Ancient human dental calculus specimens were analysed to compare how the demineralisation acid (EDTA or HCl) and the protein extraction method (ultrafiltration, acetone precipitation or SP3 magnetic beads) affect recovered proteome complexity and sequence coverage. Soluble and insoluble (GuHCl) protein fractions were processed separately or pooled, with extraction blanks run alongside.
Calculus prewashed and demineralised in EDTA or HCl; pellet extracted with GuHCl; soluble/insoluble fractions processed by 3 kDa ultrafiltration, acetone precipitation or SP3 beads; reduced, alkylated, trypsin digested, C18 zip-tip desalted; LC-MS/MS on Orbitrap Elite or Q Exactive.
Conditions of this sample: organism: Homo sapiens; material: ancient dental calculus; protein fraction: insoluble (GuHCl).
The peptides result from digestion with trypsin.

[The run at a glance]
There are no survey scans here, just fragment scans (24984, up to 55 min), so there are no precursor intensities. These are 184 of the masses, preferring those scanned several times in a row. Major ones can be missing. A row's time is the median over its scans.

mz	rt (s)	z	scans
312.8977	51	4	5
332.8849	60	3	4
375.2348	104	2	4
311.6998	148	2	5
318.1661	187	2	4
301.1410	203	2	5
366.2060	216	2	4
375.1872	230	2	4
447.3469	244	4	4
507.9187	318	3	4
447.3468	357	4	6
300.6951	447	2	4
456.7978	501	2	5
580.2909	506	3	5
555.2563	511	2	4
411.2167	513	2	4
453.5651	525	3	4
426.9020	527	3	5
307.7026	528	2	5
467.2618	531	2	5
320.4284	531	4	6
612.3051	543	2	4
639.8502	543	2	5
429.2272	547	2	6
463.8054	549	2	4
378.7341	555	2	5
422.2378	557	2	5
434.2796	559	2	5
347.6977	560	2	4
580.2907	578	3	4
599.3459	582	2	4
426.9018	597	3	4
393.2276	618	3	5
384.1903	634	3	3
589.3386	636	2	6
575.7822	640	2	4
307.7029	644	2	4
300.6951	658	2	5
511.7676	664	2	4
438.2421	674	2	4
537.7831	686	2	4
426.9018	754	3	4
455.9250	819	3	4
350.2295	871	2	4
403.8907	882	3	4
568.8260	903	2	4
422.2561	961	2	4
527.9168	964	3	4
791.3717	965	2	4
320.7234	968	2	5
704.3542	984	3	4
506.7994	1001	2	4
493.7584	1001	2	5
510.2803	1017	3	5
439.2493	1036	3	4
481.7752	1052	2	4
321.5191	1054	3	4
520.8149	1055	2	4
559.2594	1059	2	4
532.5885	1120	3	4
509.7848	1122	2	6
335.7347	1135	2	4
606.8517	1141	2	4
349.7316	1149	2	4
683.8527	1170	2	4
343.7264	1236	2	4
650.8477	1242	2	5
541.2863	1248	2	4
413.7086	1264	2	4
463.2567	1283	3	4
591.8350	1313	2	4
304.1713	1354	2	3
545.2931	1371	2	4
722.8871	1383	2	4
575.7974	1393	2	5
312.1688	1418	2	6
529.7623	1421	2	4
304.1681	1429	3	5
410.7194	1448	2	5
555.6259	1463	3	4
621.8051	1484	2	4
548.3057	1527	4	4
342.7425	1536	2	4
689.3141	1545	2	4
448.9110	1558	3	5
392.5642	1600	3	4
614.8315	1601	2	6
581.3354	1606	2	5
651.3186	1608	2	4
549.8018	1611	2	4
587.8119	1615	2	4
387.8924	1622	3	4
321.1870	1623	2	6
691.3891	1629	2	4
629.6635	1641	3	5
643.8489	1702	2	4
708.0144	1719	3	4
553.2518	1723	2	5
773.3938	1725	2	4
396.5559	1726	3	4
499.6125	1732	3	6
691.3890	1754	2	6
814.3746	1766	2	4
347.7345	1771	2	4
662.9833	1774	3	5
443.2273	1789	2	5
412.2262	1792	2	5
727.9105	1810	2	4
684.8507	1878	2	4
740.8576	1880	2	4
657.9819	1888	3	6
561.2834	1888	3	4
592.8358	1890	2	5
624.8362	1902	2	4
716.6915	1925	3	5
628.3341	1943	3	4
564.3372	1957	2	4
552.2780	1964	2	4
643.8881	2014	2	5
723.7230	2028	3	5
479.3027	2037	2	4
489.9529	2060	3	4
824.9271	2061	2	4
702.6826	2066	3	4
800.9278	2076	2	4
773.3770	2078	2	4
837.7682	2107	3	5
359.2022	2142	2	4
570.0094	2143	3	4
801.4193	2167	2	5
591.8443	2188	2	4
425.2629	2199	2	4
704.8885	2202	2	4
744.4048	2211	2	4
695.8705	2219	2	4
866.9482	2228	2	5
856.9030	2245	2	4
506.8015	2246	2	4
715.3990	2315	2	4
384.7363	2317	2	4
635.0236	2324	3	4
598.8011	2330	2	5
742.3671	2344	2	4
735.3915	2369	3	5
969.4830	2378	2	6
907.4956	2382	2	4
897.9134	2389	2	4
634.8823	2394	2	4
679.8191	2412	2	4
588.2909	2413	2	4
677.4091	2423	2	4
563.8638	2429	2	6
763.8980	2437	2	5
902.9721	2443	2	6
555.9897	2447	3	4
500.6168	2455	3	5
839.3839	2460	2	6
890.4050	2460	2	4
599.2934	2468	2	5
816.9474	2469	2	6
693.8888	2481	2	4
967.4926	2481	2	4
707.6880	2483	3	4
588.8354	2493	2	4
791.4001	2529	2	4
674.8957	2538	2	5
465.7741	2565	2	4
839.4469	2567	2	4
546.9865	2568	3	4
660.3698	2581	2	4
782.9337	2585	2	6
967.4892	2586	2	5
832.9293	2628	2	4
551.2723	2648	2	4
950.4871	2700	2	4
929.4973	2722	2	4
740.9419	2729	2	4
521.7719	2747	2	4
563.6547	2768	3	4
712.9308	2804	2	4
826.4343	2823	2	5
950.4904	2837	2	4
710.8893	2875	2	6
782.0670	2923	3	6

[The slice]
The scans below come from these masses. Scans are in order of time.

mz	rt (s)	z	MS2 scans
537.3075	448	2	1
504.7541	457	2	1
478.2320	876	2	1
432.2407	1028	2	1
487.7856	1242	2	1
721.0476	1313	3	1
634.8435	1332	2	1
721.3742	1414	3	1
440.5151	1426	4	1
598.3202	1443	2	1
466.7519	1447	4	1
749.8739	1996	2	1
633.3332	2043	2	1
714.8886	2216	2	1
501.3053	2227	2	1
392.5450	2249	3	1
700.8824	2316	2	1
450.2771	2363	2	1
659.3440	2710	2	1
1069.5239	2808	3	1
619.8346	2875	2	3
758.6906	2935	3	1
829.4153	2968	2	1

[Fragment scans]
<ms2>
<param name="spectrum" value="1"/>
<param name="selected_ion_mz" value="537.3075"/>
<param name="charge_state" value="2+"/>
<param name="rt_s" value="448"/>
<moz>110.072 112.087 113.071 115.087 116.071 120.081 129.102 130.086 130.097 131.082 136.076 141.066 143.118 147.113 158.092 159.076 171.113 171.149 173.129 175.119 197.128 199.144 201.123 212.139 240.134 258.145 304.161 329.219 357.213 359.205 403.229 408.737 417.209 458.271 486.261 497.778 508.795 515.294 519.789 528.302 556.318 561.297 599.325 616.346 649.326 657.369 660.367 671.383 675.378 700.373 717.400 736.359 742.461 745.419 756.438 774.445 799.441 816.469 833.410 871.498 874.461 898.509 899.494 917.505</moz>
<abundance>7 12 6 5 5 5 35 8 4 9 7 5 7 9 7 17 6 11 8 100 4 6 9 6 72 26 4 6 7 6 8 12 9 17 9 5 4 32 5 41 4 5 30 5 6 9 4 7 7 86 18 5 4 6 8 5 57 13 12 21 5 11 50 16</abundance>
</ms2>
Candidate: GTVVTGRVER (98%)
Ions assigned:
112.09 → imm(R-NH3)
131.08 → a2
141.07 → b2-H2O
158.09 → y1-NH3
159.08 → b2
171.15 → internal VV-CO
173.13 → internal TV-CO
175.12 → y1
199.14 → internal VV
201.12 → internal TV
240.13 → b3-H2O
258.15 → b3
304.16 → y2
329.22 → a4
357.21 → b4
359.21 → y6++
403.23 → y3
408.74 → y7++
458.27 → y8++
508.80 → y9++
528.30 → precursor-H2O++
599.33 → y5-NH3
616.35 → y5
671.38 → b7
700.37 → y6-NH3
717.40 → y6
799.44 → y7-NH3
816.47 → y7
871.50 → a9
898.51 → y8-NH3
899.49 → b9

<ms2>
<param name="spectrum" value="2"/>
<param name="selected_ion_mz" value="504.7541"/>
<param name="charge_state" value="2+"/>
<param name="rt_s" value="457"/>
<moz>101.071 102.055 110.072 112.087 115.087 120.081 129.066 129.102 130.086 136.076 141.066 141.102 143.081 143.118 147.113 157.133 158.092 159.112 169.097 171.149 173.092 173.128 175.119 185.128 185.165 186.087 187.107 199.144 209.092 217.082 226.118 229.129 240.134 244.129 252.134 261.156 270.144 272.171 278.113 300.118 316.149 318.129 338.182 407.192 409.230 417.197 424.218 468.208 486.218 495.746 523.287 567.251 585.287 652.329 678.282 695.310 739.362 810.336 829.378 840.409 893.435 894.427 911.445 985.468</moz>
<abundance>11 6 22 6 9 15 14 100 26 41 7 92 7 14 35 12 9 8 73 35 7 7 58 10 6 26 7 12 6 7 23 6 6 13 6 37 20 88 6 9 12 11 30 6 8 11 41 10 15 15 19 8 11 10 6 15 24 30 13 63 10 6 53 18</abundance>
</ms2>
Candidate: PATSEVYNK (99%)
Ions assigned:
102.06 → imm(E)
129.10 → y1-H2O
130.09 → y1-NH3
136.08 → imm(Y)
141.10 → a2
147.11 → y1
169.10 → b2
173.09 → internal AT
217.08 → internal SE
244.13 → y2-NH3
252.13 → b3-H2O
261.16 → y2
270.14 → b3
278.11 → internal YN
300.12 → internal TSE-H2O
316.15 → internal SEV
318.13 → internal TSE
407.19 → y3-NH3
417.20 → internal TSEV
424.22 → y3
468.21 → b5-H2O
486.22 → b5
495.75 → precursor-H2O++
523.29 → y4
585.29 → b6
652.33 → y5
739.36 → y6
840.41 → y7
893.44 → y8-H2O
894.43 → y8-NH3
911.45 → y8

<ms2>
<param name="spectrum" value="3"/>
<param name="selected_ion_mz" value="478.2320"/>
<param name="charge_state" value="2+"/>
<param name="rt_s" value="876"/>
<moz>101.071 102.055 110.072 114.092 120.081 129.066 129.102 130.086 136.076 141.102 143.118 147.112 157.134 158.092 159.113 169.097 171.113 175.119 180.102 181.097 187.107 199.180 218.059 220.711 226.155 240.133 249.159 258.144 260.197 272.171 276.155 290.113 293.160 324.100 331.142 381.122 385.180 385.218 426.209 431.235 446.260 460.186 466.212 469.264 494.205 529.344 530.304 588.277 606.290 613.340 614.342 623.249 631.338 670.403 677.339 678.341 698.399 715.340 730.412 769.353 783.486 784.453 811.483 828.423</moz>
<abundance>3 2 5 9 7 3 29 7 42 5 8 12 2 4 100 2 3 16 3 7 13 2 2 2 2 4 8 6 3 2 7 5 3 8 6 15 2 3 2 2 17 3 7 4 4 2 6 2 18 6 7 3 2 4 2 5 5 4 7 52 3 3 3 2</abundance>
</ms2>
Candidate: SVYC(+57.02)GIEK (80%)
Ions assigned:
102.06 → imm(E)
129.10 → y1-H2O
130.09 → y1-NH3
136.08 → imm(Y)
143.12 → internal GI-CO
147.11 → y1
159.11 → a2
169.10 → b2-H2O
171.11 → internal GI
187.11 → b2
218.06 → internal C(+57.02)G
258.14 → y2-H2O
276.16 → y2
324.10 → internal YC(+57.02)
331.14 → internal C(+57.02)GI
381.12 → internal YC(+57.02)G
385.18 → y6++
446.26 → y4
460.19 → internal C(+57.02)GIE
494.21 → internal YC(+57.02)GI
588.28 → y5-H2O
606.29 → y5
769.35 → y6

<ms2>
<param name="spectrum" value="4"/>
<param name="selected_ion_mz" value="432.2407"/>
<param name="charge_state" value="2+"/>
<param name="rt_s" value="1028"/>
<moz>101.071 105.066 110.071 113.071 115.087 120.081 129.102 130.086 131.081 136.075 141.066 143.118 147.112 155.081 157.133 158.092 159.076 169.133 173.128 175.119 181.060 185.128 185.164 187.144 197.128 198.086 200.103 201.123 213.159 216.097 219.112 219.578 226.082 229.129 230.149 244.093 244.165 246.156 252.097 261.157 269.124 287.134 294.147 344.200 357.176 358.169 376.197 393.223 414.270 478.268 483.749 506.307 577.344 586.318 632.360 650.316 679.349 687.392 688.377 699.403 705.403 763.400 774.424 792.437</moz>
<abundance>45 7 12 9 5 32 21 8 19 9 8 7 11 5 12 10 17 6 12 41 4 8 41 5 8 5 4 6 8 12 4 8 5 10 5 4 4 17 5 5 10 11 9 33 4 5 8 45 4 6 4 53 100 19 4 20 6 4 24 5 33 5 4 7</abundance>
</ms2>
Candidate: ASQALFAR (99%)
Ions assigned:
101.07 → imm(Q)
120.08 → imm(F)
131.08 → a2
141.07 → b2-H2O
157.13 → internal AL-CO
158.09 → y1-NH3
159.08 → b2
175.12 → y1
185.13 → internal AL
198.09 → internal SQ-H2O
200.10 → internal QA
216.10 → internal SQ
219.11 → internal FA
229.13 → y2-NH3
246.16 → y2
261.16 → internal LF
269.12 → b3-H2O
287.13 → b3
358.17 → b4
376.20 → y3-NH3
393.22 → y3
506.31 → y4
577.34 → y5
688.38 → y6-NH3
705.40 → y6
774.42 → y7-H2O
792.44 → y7

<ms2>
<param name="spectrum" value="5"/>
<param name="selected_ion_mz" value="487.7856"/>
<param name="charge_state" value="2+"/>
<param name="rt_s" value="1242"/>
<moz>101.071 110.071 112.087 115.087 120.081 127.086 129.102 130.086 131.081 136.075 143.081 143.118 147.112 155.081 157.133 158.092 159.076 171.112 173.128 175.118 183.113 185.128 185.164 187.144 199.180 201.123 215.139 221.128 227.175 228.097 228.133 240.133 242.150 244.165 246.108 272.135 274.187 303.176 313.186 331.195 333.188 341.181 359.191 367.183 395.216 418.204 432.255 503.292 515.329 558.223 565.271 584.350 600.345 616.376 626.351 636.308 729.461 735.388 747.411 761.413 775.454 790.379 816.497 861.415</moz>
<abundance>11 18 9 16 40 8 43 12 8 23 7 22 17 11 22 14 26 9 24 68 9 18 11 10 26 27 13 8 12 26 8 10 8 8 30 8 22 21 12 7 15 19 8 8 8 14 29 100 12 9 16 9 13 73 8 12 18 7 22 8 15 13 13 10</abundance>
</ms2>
Candidate: TGSLIAVSAR (99%)
Ions assigned:
112.09 → imm(R-NH3)
131.08 → a2
158.09 → y1-NH3
159.08 → b2
175.12 → y1
228.10 → b3-H2O
246.11 → b3
331.20 → a4
333.19 → y3
341.18 → b4-H2O
359.19 → b4
432.26 → y4
503.29 → y5
616.38 → y6
729.46 → y7
816.50 → y8

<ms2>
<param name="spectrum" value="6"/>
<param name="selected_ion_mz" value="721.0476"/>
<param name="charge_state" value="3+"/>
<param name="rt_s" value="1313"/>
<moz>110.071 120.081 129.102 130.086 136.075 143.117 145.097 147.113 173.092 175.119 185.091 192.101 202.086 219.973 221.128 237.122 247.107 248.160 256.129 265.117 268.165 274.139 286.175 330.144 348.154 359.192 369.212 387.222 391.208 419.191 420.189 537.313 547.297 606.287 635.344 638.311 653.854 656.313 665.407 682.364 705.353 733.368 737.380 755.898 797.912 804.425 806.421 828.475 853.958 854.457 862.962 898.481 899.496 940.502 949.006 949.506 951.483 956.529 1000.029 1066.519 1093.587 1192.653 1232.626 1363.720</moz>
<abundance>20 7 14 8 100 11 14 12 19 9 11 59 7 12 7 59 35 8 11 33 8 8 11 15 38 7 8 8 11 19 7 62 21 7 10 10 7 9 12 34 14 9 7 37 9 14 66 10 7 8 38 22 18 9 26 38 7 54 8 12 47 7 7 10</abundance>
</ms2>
Candidate: YTTALTFGNVHGAYKPGHVK (99%)
Ions assigned:
110.07 → imm(H)
120.08 → imm(F)
129.10 → y1-H2O
130.09 → y1-NH3
136.08 → imm(Y)
145.10 → internal TA-CO
147.11 → y1
173.09 → internal TA
237.12 → a2
247.11 → b2-H2O
256.13 → internal TTA-H2O
265.12 → b2
268.17 → internal TAL-H2O
274.14 → internal TTA
286.18 → internal TAL
348.15 → b3-H2O
387.22 → internal TTAL
391.21 → internal PGHV
419.19 → b4-H2O
420.19 → internal TFGN
537.31 → y5
547.30 → y10++
653.85 → y12++
665.41 → y6
682.36 → y13++
755.90 → y14++
797.91 → y15-NH3++
806.42 → y15++
828.48 → y7
853.96 → y16-H2O++
854.46 → y16-NH3++
862.96 → y16++
898.48 → y17++
949.01 → y18++
949.51 → y18++ isotope
956.53 → y9
1093.59 → y10
1192.65 → y11
1363.72 → y13

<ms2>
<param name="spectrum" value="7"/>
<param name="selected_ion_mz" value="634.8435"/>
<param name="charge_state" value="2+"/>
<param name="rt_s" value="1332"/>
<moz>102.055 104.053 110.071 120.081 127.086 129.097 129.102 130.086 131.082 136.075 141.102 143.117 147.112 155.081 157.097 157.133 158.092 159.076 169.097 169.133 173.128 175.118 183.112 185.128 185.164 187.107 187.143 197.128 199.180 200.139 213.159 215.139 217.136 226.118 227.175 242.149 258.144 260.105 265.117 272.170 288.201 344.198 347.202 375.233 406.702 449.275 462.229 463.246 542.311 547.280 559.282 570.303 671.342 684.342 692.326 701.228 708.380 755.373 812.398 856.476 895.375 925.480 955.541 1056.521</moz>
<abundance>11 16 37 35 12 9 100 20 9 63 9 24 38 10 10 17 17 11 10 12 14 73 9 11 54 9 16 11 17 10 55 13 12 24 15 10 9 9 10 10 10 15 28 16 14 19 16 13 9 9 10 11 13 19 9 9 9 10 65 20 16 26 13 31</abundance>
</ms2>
Candidate: IVMIGAHGN(+0.98)SLR (98%)
Ions assigned:
104.05 → imm(M)
110.07 → imm(H)
158.09 → y1-NH3
175.12 → y1
185.16 → a2
213.16 → b2
242.15 → internal IGA
288.20 → y2
344.20 → b3
375.23 → y3
406.70 → y8++
463.25 → y9++
547.28 → y5
684.34 → y6
755.37 → y7
812.40 → y8
925.48 → y9
1056.52 → y10

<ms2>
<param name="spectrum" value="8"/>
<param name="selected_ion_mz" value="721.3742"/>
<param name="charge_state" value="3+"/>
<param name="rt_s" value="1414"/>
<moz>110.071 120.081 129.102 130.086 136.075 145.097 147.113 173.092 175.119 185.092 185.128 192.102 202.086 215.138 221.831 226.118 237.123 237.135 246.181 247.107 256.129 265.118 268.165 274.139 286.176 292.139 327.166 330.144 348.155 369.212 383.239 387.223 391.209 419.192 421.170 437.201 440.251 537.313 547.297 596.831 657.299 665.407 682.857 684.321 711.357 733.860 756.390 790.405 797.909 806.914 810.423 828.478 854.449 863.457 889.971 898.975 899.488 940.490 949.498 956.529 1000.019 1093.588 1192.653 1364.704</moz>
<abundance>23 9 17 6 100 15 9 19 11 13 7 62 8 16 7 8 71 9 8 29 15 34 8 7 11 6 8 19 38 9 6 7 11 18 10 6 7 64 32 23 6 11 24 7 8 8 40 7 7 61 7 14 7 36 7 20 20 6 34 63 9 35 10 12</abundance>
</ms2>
Relative to scan 6, this peptide measures about 0.98 Da heavier. The peaks in common include scan 6's y1, y5, y6, y7, y9, y10, y10++ and y11. Moved by the same mass, divided by the ion's charge: scan 6's y13 to 1364.70, y13++ to 682.86, y14++ to 756.39, y15++ to 806.91, y16++ to 863.46.
Candidate: YTTALTFGN(+0.98)VHGAYKPGHVK (98%)
Ions assigned:
110.07 → imm(H)
120.08 → imm(F)
129.10 → y1-H2O
130.09 → y1-NH3
136.08 → imm(Y)
145.10 → internal TA-CO
147.11 → y1
173.09 → internal TA
185.13 → internal AL
215.14 → internal LT
237.12 → a2
237.14 → internal VH
246.18 → y2
247.11 → b2-H2O
256.13 → internal TTA-H2O
265.12 → b2
268.17 → internal TAL-H2O
274.14 → internal TTA
286.18 → internal TAL
292.14 → internal PGH
348.16 → b3-H2O
383.24 → y3
387.22 → internal TTAL
391.21 → internal PGHV
419.19 → b4-H2O
421.17 → internal TFGN(+0.98)
437.20 → b4
537.31 → y5
547.30 → y10++
596.83 → y11++
665.41 → y6
682.86 → y13++
756.39 → y14++
797.91 → y15-H2O++
806.91 → y15++
828.48 → y7
854.45 → y16-H2O++
863.46 → y16++
889.97 → y17-H2O++
898.98 → y17++
940.49 → y18-H2O++
949.50 → y18++
956.53 → y9
1000.02 → y19++
1093.59 → y10
1192.65 → y11
1364.70 → y13

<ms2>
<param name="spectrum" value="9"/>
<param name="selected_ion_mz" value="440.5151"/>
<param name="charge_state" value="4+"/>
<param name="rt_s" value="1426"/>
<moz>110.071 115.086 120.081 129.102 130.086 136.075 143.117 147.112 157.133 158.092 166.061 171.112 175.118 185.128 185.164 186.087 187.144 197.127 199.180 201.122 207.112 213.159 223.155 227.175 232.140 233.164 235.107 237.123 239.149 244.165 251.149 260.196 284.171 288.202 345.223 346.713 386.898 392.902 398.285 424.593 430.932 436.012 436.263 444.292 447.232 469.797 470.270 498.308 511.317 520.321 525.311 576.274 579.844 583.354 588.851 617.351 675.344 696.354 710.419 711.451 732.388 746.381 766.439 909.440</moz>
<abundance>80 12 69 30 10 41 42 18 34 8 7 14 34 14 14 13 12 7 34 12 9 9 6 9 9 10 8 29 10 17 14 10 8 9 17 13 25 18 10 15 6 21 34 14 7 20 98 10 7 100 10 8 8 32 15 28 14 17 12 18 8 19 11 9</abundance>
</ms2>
Candidate: VRVDLHTARPGIVIGR (99%)
Ions assigned:
110.07 → imm(H)
120.08 → b2-NH3++
143.12 → internal GI-CO
158.09 → y1-NH3
171.11 → internal GI
175.12 → y1
185.16 → internal IV-CO
213.16 → internal IV
223.16 → internal LH-CO
232.14 → y2
239.15 → b2-NH3
251.15 → internal LH
345.22 → y3
392.90 → y11+++
436.01 → precursor-H2O++++
436.26 → precursor-NH3++++
444.29 → y4
469.80 → y9++
470.27 → b4
511.32 → y10-H2O++
520.32 → y10++
579.84 → y11-H2O++
583.35 → b5
588.85 → y11++
711.45 → y7

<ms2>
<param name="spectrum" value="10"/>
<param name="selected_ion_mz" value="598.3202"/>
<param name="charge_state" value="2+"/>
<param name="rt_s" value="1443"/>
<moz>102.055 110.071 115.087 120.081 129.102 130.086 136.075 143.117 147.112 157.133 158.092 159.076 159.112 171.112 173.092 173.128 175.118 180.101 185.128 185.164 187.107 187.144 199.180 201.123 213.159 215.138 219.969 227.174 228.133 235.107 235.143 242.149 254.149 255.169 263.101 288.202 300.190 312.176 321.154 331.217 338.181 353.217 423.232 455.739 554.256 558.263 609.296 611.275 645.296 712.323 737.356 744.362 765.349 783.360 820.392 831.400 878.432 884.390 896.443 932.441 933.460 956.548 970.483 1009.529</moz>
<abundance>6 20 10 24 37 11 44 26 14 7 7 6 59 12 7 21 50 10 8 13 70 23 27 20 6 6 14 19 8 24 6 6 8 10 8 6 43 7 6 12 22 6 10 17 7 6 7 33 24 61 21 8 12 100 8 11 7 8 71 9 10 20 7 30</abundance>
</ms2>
Candidate: SVILATGSEYR (99%)
Ions assigned:
102.06 → imm(E)
136.08 → imm(Y)
157.13 → internal LA-CO
158.09 → y1-NH3
159.08 → internal TG
159.11 → a2
173.09 → internal AT
175.12 → y1
185.13 → internal LA
185.16 → internal VI-CO
187.11 → b2
199.18 → internal IL-CO
213.16 → internal VI
227.17 → internal IL
300.19 → b3
321.15 → y2-NH3
338.18 → y2
554.26 → y4
611.28 → y5
712.32 → y6
765.35 → y7-H2O
783.36 → y7
878.43 → y8-H2O
896.44 → y8
1009.53 → y9

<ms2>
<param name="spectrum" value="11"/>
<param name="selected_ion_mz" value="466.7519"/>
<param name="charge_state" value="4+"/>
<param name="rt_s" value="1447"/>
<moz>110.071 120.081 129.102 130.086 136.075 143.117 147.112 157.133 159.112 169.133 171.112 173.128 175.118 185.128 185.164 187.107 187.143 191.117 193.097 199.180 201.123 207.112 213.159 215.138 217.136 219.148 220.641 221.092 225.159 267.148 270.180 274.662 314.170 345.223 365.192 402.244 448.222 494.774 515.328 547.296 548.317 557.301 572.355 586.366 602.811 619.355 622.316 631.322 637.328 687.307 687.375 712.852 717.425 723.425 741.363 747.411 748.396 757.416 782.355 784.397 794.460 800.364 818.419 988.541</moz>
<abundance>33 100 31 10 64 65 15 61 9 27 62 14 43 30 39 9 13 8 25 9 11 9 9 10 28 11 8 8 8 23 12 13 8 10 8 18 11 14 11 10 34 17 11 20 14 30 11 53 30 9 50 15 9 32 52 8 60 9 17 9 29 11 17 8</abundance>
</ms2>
Candidate: VAVIGYGSQ(+0.98)GHAHALNLR (95%)
Ions assigned:
110.07 → imm(H)
136.08 → imm(Y)
143.12 → a2
171.11 → b2
175.12 → y1
270.18 → b3
402.24 → y3
494.77 → y9++
515.33 → y4
586.37 → y5
602.81 → y11++
622.32 → y12-H2O++
631.32 → y12++
712.85 → y13++
723.43 → y6
741.36 → y14++
794.46 → y7
988.54 → y9

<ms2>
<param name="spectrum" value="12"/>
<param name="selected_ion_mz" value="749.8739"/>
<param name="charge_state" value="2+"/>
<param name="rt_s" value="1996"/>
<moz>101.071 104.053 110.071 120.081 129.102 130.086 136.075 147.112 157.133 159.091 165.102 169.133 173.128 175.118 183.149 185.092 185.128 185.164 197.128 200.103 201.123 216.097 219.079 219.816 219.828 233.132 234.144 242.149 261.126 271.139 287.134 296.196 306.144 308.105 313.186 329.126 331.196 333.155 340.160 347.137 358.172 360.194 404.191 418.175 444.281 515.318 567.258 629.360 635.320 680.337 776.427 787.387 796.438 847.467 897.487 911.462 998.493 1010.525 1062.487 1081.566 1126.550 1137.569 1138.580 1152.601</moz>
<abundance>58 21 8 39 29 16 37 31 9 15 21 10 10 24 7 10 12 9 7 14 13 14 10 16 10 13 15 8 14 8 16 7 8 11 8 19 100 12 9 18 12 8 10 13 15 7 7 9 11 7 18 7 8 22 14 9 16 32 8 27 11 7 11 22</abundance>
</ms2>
Candidate: MSQAAYAFNALPSK (99%)
Ions assigned:
101.07 → imm(Q)
104.05 → imm(M)
120.08 → imm(F)
129.10 → y1-H2O
130.09 → y1-NH3
136.08 → imm(Y)
147.11 → y1
157.13 → internal AL-CO
185.09 → internal PS
185.13 → internal AL
200.10 → internal QA
216.10 → internal SQ
219.08 → b2
234.14 → y2
271.14 → internal QAA
287.13 → internal SQA
306.14 → internal AAY
313.19 → y3-H2O
329.13 → b3-H2O
331.20 → y3
333.16 → internal AFN
347.14 → b3
358.17 → internal SQAA
404.19 → internal AFNA
418.18 → b4
444.28 → y4
515.32 → y5
629.36 → y6
776.43 → y7
847.47 → y8
1010.53 → y9
1081.57 → y10
1152.60 → y11

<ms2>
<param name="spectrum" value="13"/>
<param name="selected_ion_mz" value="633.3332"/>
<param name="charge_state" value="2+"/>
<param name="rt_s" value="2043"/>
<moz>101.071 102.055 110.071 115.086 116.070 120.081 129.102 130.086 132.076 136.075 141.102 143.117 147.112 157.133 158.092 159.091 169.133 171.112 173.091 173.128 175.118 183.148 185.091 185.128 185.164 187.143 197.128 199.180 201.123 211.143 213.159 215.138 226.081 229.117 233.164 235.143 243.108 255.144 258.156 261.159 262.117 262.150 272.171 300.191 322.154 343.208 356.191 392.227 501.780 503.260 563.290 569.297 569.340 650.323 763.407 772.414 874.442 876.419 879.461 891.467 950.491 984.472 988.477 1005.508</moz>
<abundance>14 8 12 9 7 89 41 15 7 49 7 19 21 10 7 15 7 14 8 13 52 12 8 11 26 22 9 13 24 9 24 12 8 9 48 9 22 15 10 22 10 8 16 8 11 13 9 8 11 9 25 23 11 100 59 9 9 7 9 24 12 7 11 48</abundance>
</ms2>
Candidate: LFNQLSGYAPR (99%)
Ions assigned:
101.07 → imm(Q)
120.08 → imm(F)
136.08 → imm(Y)
158.09 → y1-NH3
173.13 → internal LS-CO
175.12 → y1
201.12 → internal LS
233.16 → a2
243.11 → internal NQ
255.14 → y2-NH3
261.16 → b2
262.12 → internal FN
272.17 → y2
343.21 → y3
356.19 → internal NQL
503.26 → b4
563.29 → y5
650.32 → y6
763.41 → y7
874.44 → y8-NH3
891.47 → y8
988.48 → y9-NH3
1005.51 → y9

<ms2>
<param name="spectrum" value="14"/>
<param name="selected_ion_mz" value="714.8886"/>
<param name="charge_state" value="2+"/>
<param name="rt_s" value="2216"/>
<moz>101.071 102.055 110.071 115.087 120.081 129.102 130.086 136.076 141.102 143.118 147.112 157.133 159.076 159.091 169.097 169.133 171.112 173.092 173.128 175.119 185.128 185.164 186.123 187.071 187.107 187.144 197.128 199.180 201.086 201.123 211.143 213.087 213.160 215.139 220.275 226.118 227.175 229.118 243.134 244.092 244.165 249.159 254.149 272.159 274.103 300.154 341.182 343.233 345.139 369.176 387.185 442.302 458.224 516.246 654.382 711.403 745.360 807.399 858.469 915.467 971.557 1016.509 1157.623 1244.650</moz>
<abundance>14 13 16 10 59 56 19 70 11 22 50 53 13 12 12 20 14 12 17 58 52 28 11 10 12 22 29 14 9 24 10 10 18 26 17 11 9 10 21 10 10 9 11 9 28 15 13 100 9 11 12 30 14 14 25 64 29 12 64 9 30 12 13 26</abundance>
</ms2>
Candidate: IASGQ(+0.98)LFGPDVPVK (98%)
Ions assigned:
120.08 → imm(F)
129.10 → y1-H2O
130.09 → y1-NH3
147.11 → y1
157.13 → a2
159.08 → internal AS
169.13 → internal VP-CO
185.13 → b2
187.07 → internal GQ(+0.98)
197.13 → internal VP
213.09 → internal PD
215.14 → internal Q(+0.98)L-CO
243.13 → internal Q(+0.98)L
244.17 → a3
254.15 → b3-H2O
272.16 → b3
274.10 → internal SGQ(+0.98)
300.15 → internal GQ(+0.98)L
343.23 → y3
345.14 → internal ASGQ(+0.98)
369.18 → internal GPDV
387.19 → internal SGQ(+0.98)L
442.30 → y4
458.22 → b5
654.38 → y6
711.40 → y7
858.47 → y8
971.56 → y9
1157.62 → y11
1244.65 → y12

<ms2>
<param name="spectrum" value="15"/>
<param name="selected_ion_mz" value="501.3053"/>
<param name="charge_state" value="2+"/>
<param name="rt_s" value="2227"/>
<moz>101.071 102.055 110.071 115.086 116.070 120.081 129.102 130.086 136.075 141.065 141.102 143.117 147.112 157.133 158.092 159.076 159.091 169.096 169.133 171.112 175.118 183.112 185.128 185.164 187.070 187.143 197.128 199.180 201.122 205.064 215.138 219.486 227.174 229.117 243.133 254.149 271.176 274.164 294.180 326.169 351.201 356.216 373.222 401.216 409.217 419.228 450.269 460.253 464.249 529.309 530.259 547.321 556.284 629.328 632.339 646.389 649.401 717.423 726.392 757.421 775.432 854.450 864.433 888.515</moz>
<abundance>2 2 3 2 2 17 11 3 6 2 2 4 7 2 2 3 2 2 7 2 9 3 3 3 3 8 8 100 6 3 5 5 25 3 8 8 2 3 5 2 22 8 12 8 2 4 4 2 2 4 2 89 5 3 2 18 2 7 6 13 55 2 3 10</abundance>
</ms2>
Candidate: LIEVPVGFK (99%)
Ions assigned:
102.06 → imm(E)
120.08 → imm(F)
129.10 → y1-H2O
130.09 → y1-NH3
147.11 → y1
169.13 → internal VP-CO
197.13 → internal VP
199.18 → a2
201.12 → internal EV-CO
215.14 → internal IE-CO
227.17 → b2
229.12 → internal EV
243.13 → internal IE
254.15 → internal PVG
274.16 → y5++
294.18 → y2
326.17 → internal EVP
351.20 → y3
356.22 → b3
401.22 → internal PVGF
450.27 → y4
547.32 → y5
646.39 → y6
757.42 → y7-H2O
775.43 → y7
888.52 → y8

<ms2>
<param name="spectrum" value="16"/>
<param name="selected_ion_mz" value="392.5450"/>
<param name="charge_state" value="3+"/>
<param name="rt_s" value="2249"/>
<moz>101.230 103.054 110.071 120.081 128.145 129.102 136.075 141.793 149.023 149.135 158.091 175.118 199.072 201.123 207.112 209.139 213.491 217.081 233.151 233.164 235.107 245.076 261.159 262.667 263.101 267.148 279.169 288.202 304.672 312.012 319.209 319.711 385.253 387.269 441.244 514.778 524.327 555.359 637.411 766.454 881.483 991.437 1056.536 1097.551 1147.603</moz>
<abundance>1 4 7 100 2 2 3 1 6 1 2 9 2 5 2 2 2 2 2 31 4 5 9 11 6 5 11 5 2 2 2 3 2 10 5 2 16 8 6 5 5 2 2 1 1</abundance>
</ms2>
Candidate: FFDELHVLR (99%)
Ions assigned:
110.07 → imm(H)
120.08 → imm(F)
158.09 → y1-NH3
175.12 → y1
217.08 → internal DE-CO
235.11 → internal FD-CO
245.08 → internal DE
262.67 → y4++
263.10 → internal FD
267.15 → a2
288.20 → y2
319.21 → y5++
387.27 → y3
441.24 → y7++
514.78 → y8++
524.33 → y4
637.41 → y5
766.45 → y6
881.48 → y7

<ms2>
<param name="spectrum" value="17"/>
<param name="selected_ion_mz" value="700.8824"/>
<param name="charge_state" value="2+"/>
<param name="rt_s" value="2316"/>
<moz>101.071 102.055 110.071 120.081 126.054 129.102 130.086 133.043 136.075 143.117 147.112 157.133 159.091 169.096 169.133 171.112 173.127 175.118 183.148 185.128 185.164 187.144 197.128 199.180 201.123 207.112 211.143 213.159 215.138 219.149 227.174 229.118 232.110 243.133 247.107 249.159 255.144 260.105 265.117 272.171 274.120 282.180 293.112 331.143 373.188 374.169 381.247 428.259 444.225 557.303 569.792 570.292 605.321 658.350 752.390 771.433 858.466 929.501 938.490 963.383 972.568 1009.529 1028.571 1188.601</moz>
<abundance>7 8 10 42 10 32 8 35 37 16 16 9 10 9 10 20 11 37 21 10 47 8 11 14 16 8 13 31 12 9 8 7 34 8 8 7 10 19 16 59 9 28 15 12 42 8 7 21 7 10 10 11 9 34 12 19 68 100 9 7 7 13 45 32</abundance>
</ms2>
Candidate: VLC(+57.02)VASLTEGVPR (99%)
Ions assigned:
102.06 → imm(E)
133.04 → imm(C(cam))
143.12 → internal VA-CO
169.13 → internal VP-CO
171.11 → internal VA
173.13 → internal SL-CO
175.12 → y1
185.16 → a2
187.14 → internal LT-CO
197.13 → internal VP
201.12 → internal SL
213.16 → b2
215.14 → internal LT
232.11 → internal C(+57.02)V-CO
255.14 → y2-NH3
260.11 → internal C(+57.02)V
272.17 → y2
274.12 → internal LC(+57.02)
331.14 → internal C(+57.02)VA
373.19 → b3
428.26 → y4
444.23 → internal LC(+57.02)VA
557.30 → y5
658.35 → y6
771.43 → y7
858.47 → y8
929.50 → y9
1028.57 → y10
1188.60 → y11

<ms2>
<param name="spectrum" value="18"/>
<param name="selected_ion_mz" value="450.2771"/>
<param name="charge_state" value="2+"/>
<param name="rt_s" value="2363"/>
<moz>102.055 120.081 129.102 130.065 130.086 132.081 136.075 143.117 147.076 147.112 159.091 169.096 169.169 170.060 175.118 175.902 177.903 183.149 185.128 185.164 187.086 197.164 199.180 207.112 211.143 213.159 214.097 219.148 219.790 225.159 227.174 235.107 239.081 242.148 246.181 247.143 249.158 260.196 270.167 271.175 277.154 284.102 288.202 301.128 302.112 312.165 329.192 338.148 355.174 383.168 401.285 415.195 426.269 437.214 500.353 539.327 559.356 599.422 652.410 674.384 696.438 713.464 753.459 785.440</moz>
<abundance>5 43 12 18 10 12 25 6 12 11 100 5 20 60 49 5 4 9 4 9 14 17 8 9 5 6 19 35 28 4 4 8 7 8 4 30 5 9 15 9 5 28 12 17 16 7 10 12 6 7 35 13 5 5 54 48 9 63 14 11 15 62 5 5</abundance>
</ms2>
Candidate: WNVVLLR (99%)
Ions assigned:
159.09 → imm(W)
175.12 → y1
271.18 → y2-NH3
284.10 → b2-NH3
288.20 → y2
301.13 → b2
383.17 → b3-NH3
401.29 → y3
426.27 → internal NVVL
500.35 → y4
599.42 → y5
696.44 → y6-NH3
713.46 → y6

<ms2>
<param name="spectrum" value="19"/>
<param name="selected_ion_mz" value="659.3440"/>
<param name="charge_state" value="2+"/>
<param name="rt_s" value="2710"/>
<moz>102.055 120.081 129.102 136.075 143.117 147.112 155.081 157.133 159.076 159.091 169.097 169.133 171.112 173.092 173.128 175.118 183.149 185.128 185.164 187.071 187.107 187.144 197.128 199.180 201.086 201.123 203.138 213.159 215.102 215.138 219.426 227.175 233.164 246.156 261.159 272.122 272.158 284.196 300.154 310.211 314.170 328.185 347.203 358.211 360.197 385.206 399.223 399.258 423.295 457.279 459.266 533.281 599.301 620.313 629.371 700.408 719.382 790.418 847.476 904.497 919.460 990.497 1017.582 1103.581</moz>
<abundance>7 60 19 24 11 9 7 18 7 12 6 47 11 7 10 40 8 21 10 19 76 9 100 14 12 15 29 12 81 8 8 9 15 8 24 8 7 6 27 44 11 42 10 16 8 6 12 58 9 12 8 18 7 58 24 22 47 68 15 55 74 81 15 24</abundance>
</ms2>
Candidate: DVLAEAVSWTAR (99%)
Ions assigned:
102.06 → imm(E)
143.12 → internal AV-CO
155.08 → internal TA-H2O
157.13 → internal LA-CO
159.09 → imm(W)
171.11 → internal AV
173.09 → internal TA
175.12 → y1
185.13 → internal LA
185.16 → internal VL-CO
187.11 → a2
201.09 → internal AE
213.16 → internal VL
215.10 → b2
246.16 → y2
272.12 → internal AEA
284.20 → internal VLA
300.15 → internal EAV
314.17 → internal LAE
328.19 → b3
347.20 → y3
360.20 → y6++
385.21 → internal LAEA
399.22 → b4
533.28 → y4
599.30 → b6
620.31 → y5
719.38 → y6
790.42 → y7
919.46 → y8
990.50 → y9
1103.58 → y10

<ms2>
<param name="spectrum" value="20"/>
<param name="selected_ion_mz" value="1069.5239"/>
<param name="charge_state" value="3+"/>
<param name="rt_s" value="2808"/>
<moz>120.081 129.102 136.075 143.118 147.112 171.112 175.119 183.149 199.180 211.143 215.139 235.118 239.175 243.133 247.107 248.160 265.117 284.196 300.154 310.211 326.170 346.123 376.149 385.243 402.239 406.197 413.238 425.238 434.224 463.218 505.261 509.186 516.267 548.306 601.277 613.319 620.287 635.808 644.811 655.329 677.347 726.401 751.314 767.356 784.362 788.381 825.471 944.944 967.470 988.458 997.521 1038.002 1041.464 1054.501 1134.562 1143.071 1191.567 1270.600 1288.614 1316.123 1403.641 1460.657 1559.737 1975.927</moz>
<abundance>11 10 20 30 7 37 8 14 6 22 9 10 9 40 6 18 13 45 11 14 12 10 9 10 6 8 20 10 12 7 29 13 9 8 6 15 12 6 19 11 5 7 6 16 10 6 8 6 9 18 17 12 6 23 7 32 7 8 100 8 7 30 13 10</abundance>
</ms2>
Candidate: GILEYTEDPIVSTDIVGDPHSSIFDAGETK isolated at M+1 (99%)
Ions assigned:
120.08 → imm(F)
129.10 → y1-H2O
136.08 → imm(Y)
143.12 → a2
147.11 → y1
171.11 → b2
183.15 → internal PI-CO
211.14 → internal PI
215.14 → internal LE-CO
235.12 → internal PH
243.13 → internal LE
247.11 → internal YT-H2O
248.16 → y2
265.12 → internal YT
284.20 → b3
310.21 → internal PIV
326.17 → internal DPI
346.12 → internal TED
385.24 → a4
406.20 → internal LEY
413.24 → b4
425.24 → internal DPIV
434.22 → y4
463.22 → internal SIFD
505.26 → y5
509.19 → internal YTED
613.32 → internal PIVSTD
620.29 → y6
635.81 → y12-H2O++
644.81 → y12++
677.35 → b6
767.36 → y7
788.38 → b7-H2O
944.94 → y18++
967.47 → y9
988.46 → y19++
1038.00 → y20++
1054.50 → y10
1134.56 → y22-NH3++
1143.07 → y22++
1191.57 → y11
1270.60 → y12-H2O
1288.61 → y12
1403.64 → y13
1460.66 → y14
1559.74 → y15
1975.93 → y19

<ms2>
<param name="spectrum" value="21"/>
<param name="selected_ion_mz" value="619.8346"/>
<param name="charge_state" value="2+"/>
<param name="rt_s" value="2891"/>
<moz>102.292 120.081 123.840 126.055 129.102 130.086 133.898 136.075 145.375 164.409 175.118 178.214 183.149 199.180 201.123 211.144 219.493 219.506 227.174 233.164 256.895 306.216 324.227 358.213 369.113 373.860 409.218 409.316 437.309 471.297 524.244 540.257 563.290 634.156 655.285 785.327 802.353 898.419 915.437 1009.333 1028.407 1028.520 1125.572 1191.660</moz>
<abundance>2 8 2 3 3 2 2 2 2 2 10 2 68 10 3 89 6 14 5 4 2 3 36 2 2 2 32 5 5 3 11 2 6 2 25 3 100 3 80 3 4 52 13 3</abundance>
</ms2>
Candidate: LPLIFMDSFR (99%)
Ions assigned:
120.08 → imm(F)
175.12 → y1
183.15 → a2
199.18 → internal LI-CO
211.14 → b2
227.17 → internal LI
306.22 → b3-H2O
324.23 → b3
409.22 → y3
409.32 → a4
437.31 → b4
471.30 → internal PLIF
524.24 → y4
563.29 → y9++
655.29 → y5
785.33 → y6-NH3
802.35 → y6
915.44 → y7
1028.52 → y8
1125.57 → y9

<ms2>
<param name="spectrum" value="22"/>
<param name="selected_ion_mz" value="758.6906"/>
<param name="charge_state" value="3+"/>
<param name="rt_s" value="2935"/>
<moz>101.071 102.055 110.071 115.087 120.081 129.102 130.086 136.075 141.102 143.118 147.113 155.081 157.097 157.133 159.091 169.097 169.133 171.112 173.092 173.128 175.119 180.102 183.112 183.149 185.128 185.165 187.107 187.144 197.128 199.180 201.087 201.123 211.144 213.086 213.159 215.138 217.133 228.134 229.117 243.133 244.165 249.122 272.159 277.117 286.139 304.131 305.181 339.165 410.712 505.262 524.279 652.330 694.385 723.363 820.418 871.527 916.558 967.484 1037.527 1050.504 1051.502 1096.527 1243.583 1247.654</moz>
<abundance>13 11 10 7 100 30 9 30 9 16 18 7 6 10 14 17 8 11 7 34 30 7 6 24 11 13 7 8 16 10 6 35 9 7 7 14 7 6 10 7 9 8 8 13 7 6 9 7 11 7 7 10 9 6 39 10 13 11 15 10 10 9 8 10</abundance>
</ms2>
Candidate: TVAWN(+0.98)GPM(+15.99)GVFEFPAFAEGTK isolated at M+1 (90%)
Ions assigned:
102.06 → imm(E)
120.08 → imm(F)
129.10 → y1-H2O
130.09 → y1-NH3
147.11 → y1
159.09 → imm(W)
173.13 → a2
183.11 → b2-H2O
201.12 → b2
244.17 → a3
272.16 → b3
304.13 → internal M(+15.99)GV
305.18 → y3
410.71 → y8++
505.26 → y5
652.33 → y6
723.36 → y7
820.42 → y8
967.48 → y9
1096.53 → y10
1243.58 → y11

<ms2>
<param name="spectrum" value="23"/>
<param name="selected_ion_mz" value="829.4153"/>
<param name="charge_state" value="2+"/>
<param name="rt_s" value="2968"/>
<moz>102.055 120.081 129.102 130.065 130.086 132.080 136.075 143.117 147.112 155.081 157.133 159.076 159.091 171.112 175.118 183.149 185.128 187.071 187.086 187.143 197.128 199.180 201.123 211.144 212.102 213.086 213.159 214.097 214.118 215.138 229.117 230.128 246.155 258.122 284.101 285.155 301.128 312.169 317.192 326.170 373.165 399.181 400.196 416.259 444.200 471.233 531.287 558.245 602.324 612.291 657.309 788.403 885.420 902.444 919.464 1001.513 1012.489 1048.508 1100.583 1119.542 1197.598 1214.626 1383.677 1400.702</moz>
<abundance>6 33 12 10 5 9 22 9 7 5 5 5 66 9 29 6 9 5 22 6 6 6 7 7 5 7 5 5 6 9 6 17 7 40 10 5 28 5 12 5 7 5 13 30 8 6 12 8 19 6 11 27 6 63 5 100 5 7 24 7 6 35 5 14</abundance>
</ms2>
Candidate: AWWNVVNWADVAAR (99%)
Ions assigned:
143.12 → internal VA-CO
159.08 → internal AD-CO
159.09 → imm(W)
171.11 → internal VA
175.12 → y1
187.07 → internal AD
214.12 → internal NV
230.13 → a2
246.16 → y2
258.12 → b2
301.13 → internal WN
317.19 → y3
373.17 → internal WW
400.20 → internal WNV
416.26 → y4
444.20 → b3
471.23 → internal VNWA
531.29 → y5
558.25 → b4
602.32 → y6
657.31 → b5
788.40 → y7
885.42 → y8-NH3
902.44 → y8
1001.51 → y9
1100.58 → y10
1197.60 → y11-NH3
1214.63 → y11
1383.68 → y12-NH3
1400.70 → y12

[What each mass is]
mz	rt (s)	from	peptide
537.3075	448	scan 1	GTVVTGRVER
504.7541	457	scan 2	PATSEVYNK
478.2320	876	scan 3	SVYC(+57.02)GIEK (uncertain)
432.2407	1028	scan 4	ASQALFAR
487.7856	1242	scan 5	TGSLIAVSAR
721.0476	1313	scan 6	YTTALTFGNVHGAYKPGHVK
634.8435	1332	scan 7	IVMIGAHGN(+0.98)SLR
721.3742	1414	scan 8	YTTALTFGN(+0.98)VHGAYKPGHVK
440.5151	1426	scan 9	VRVDLHTARPGIVIGR
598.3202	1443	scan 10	SVILATGSEYR
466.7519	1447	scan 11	VAVIGYGSQ(+0.98)GHAHALNLR
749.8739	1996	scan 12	MSQAAYAFNALPSK
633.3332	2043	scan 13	LFNQLSGYAPR
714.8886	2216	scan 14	IASGQ(+0.98)LFGPDVPVK
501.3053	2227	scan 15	LIEVPVGFK
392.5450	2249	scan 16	FFDELHVLR
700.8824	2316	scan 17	VLC(+57.02)VASLTEGVPR
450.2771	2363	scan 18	WNVVLLR
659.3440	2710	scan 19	DVLAEAVSWTAR
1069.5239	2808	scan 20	GILEYTEDPIVSTDIVGDPHSSIFDAGETK isolated at M+1
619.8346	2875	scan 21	LPLIFMDSFR
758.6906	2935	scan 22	TVAWN(+0.98)GPM(+15.99)GVFEFPAFAEGTK isolated at M+1
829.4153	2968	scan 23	AWWNVVNWADVAAR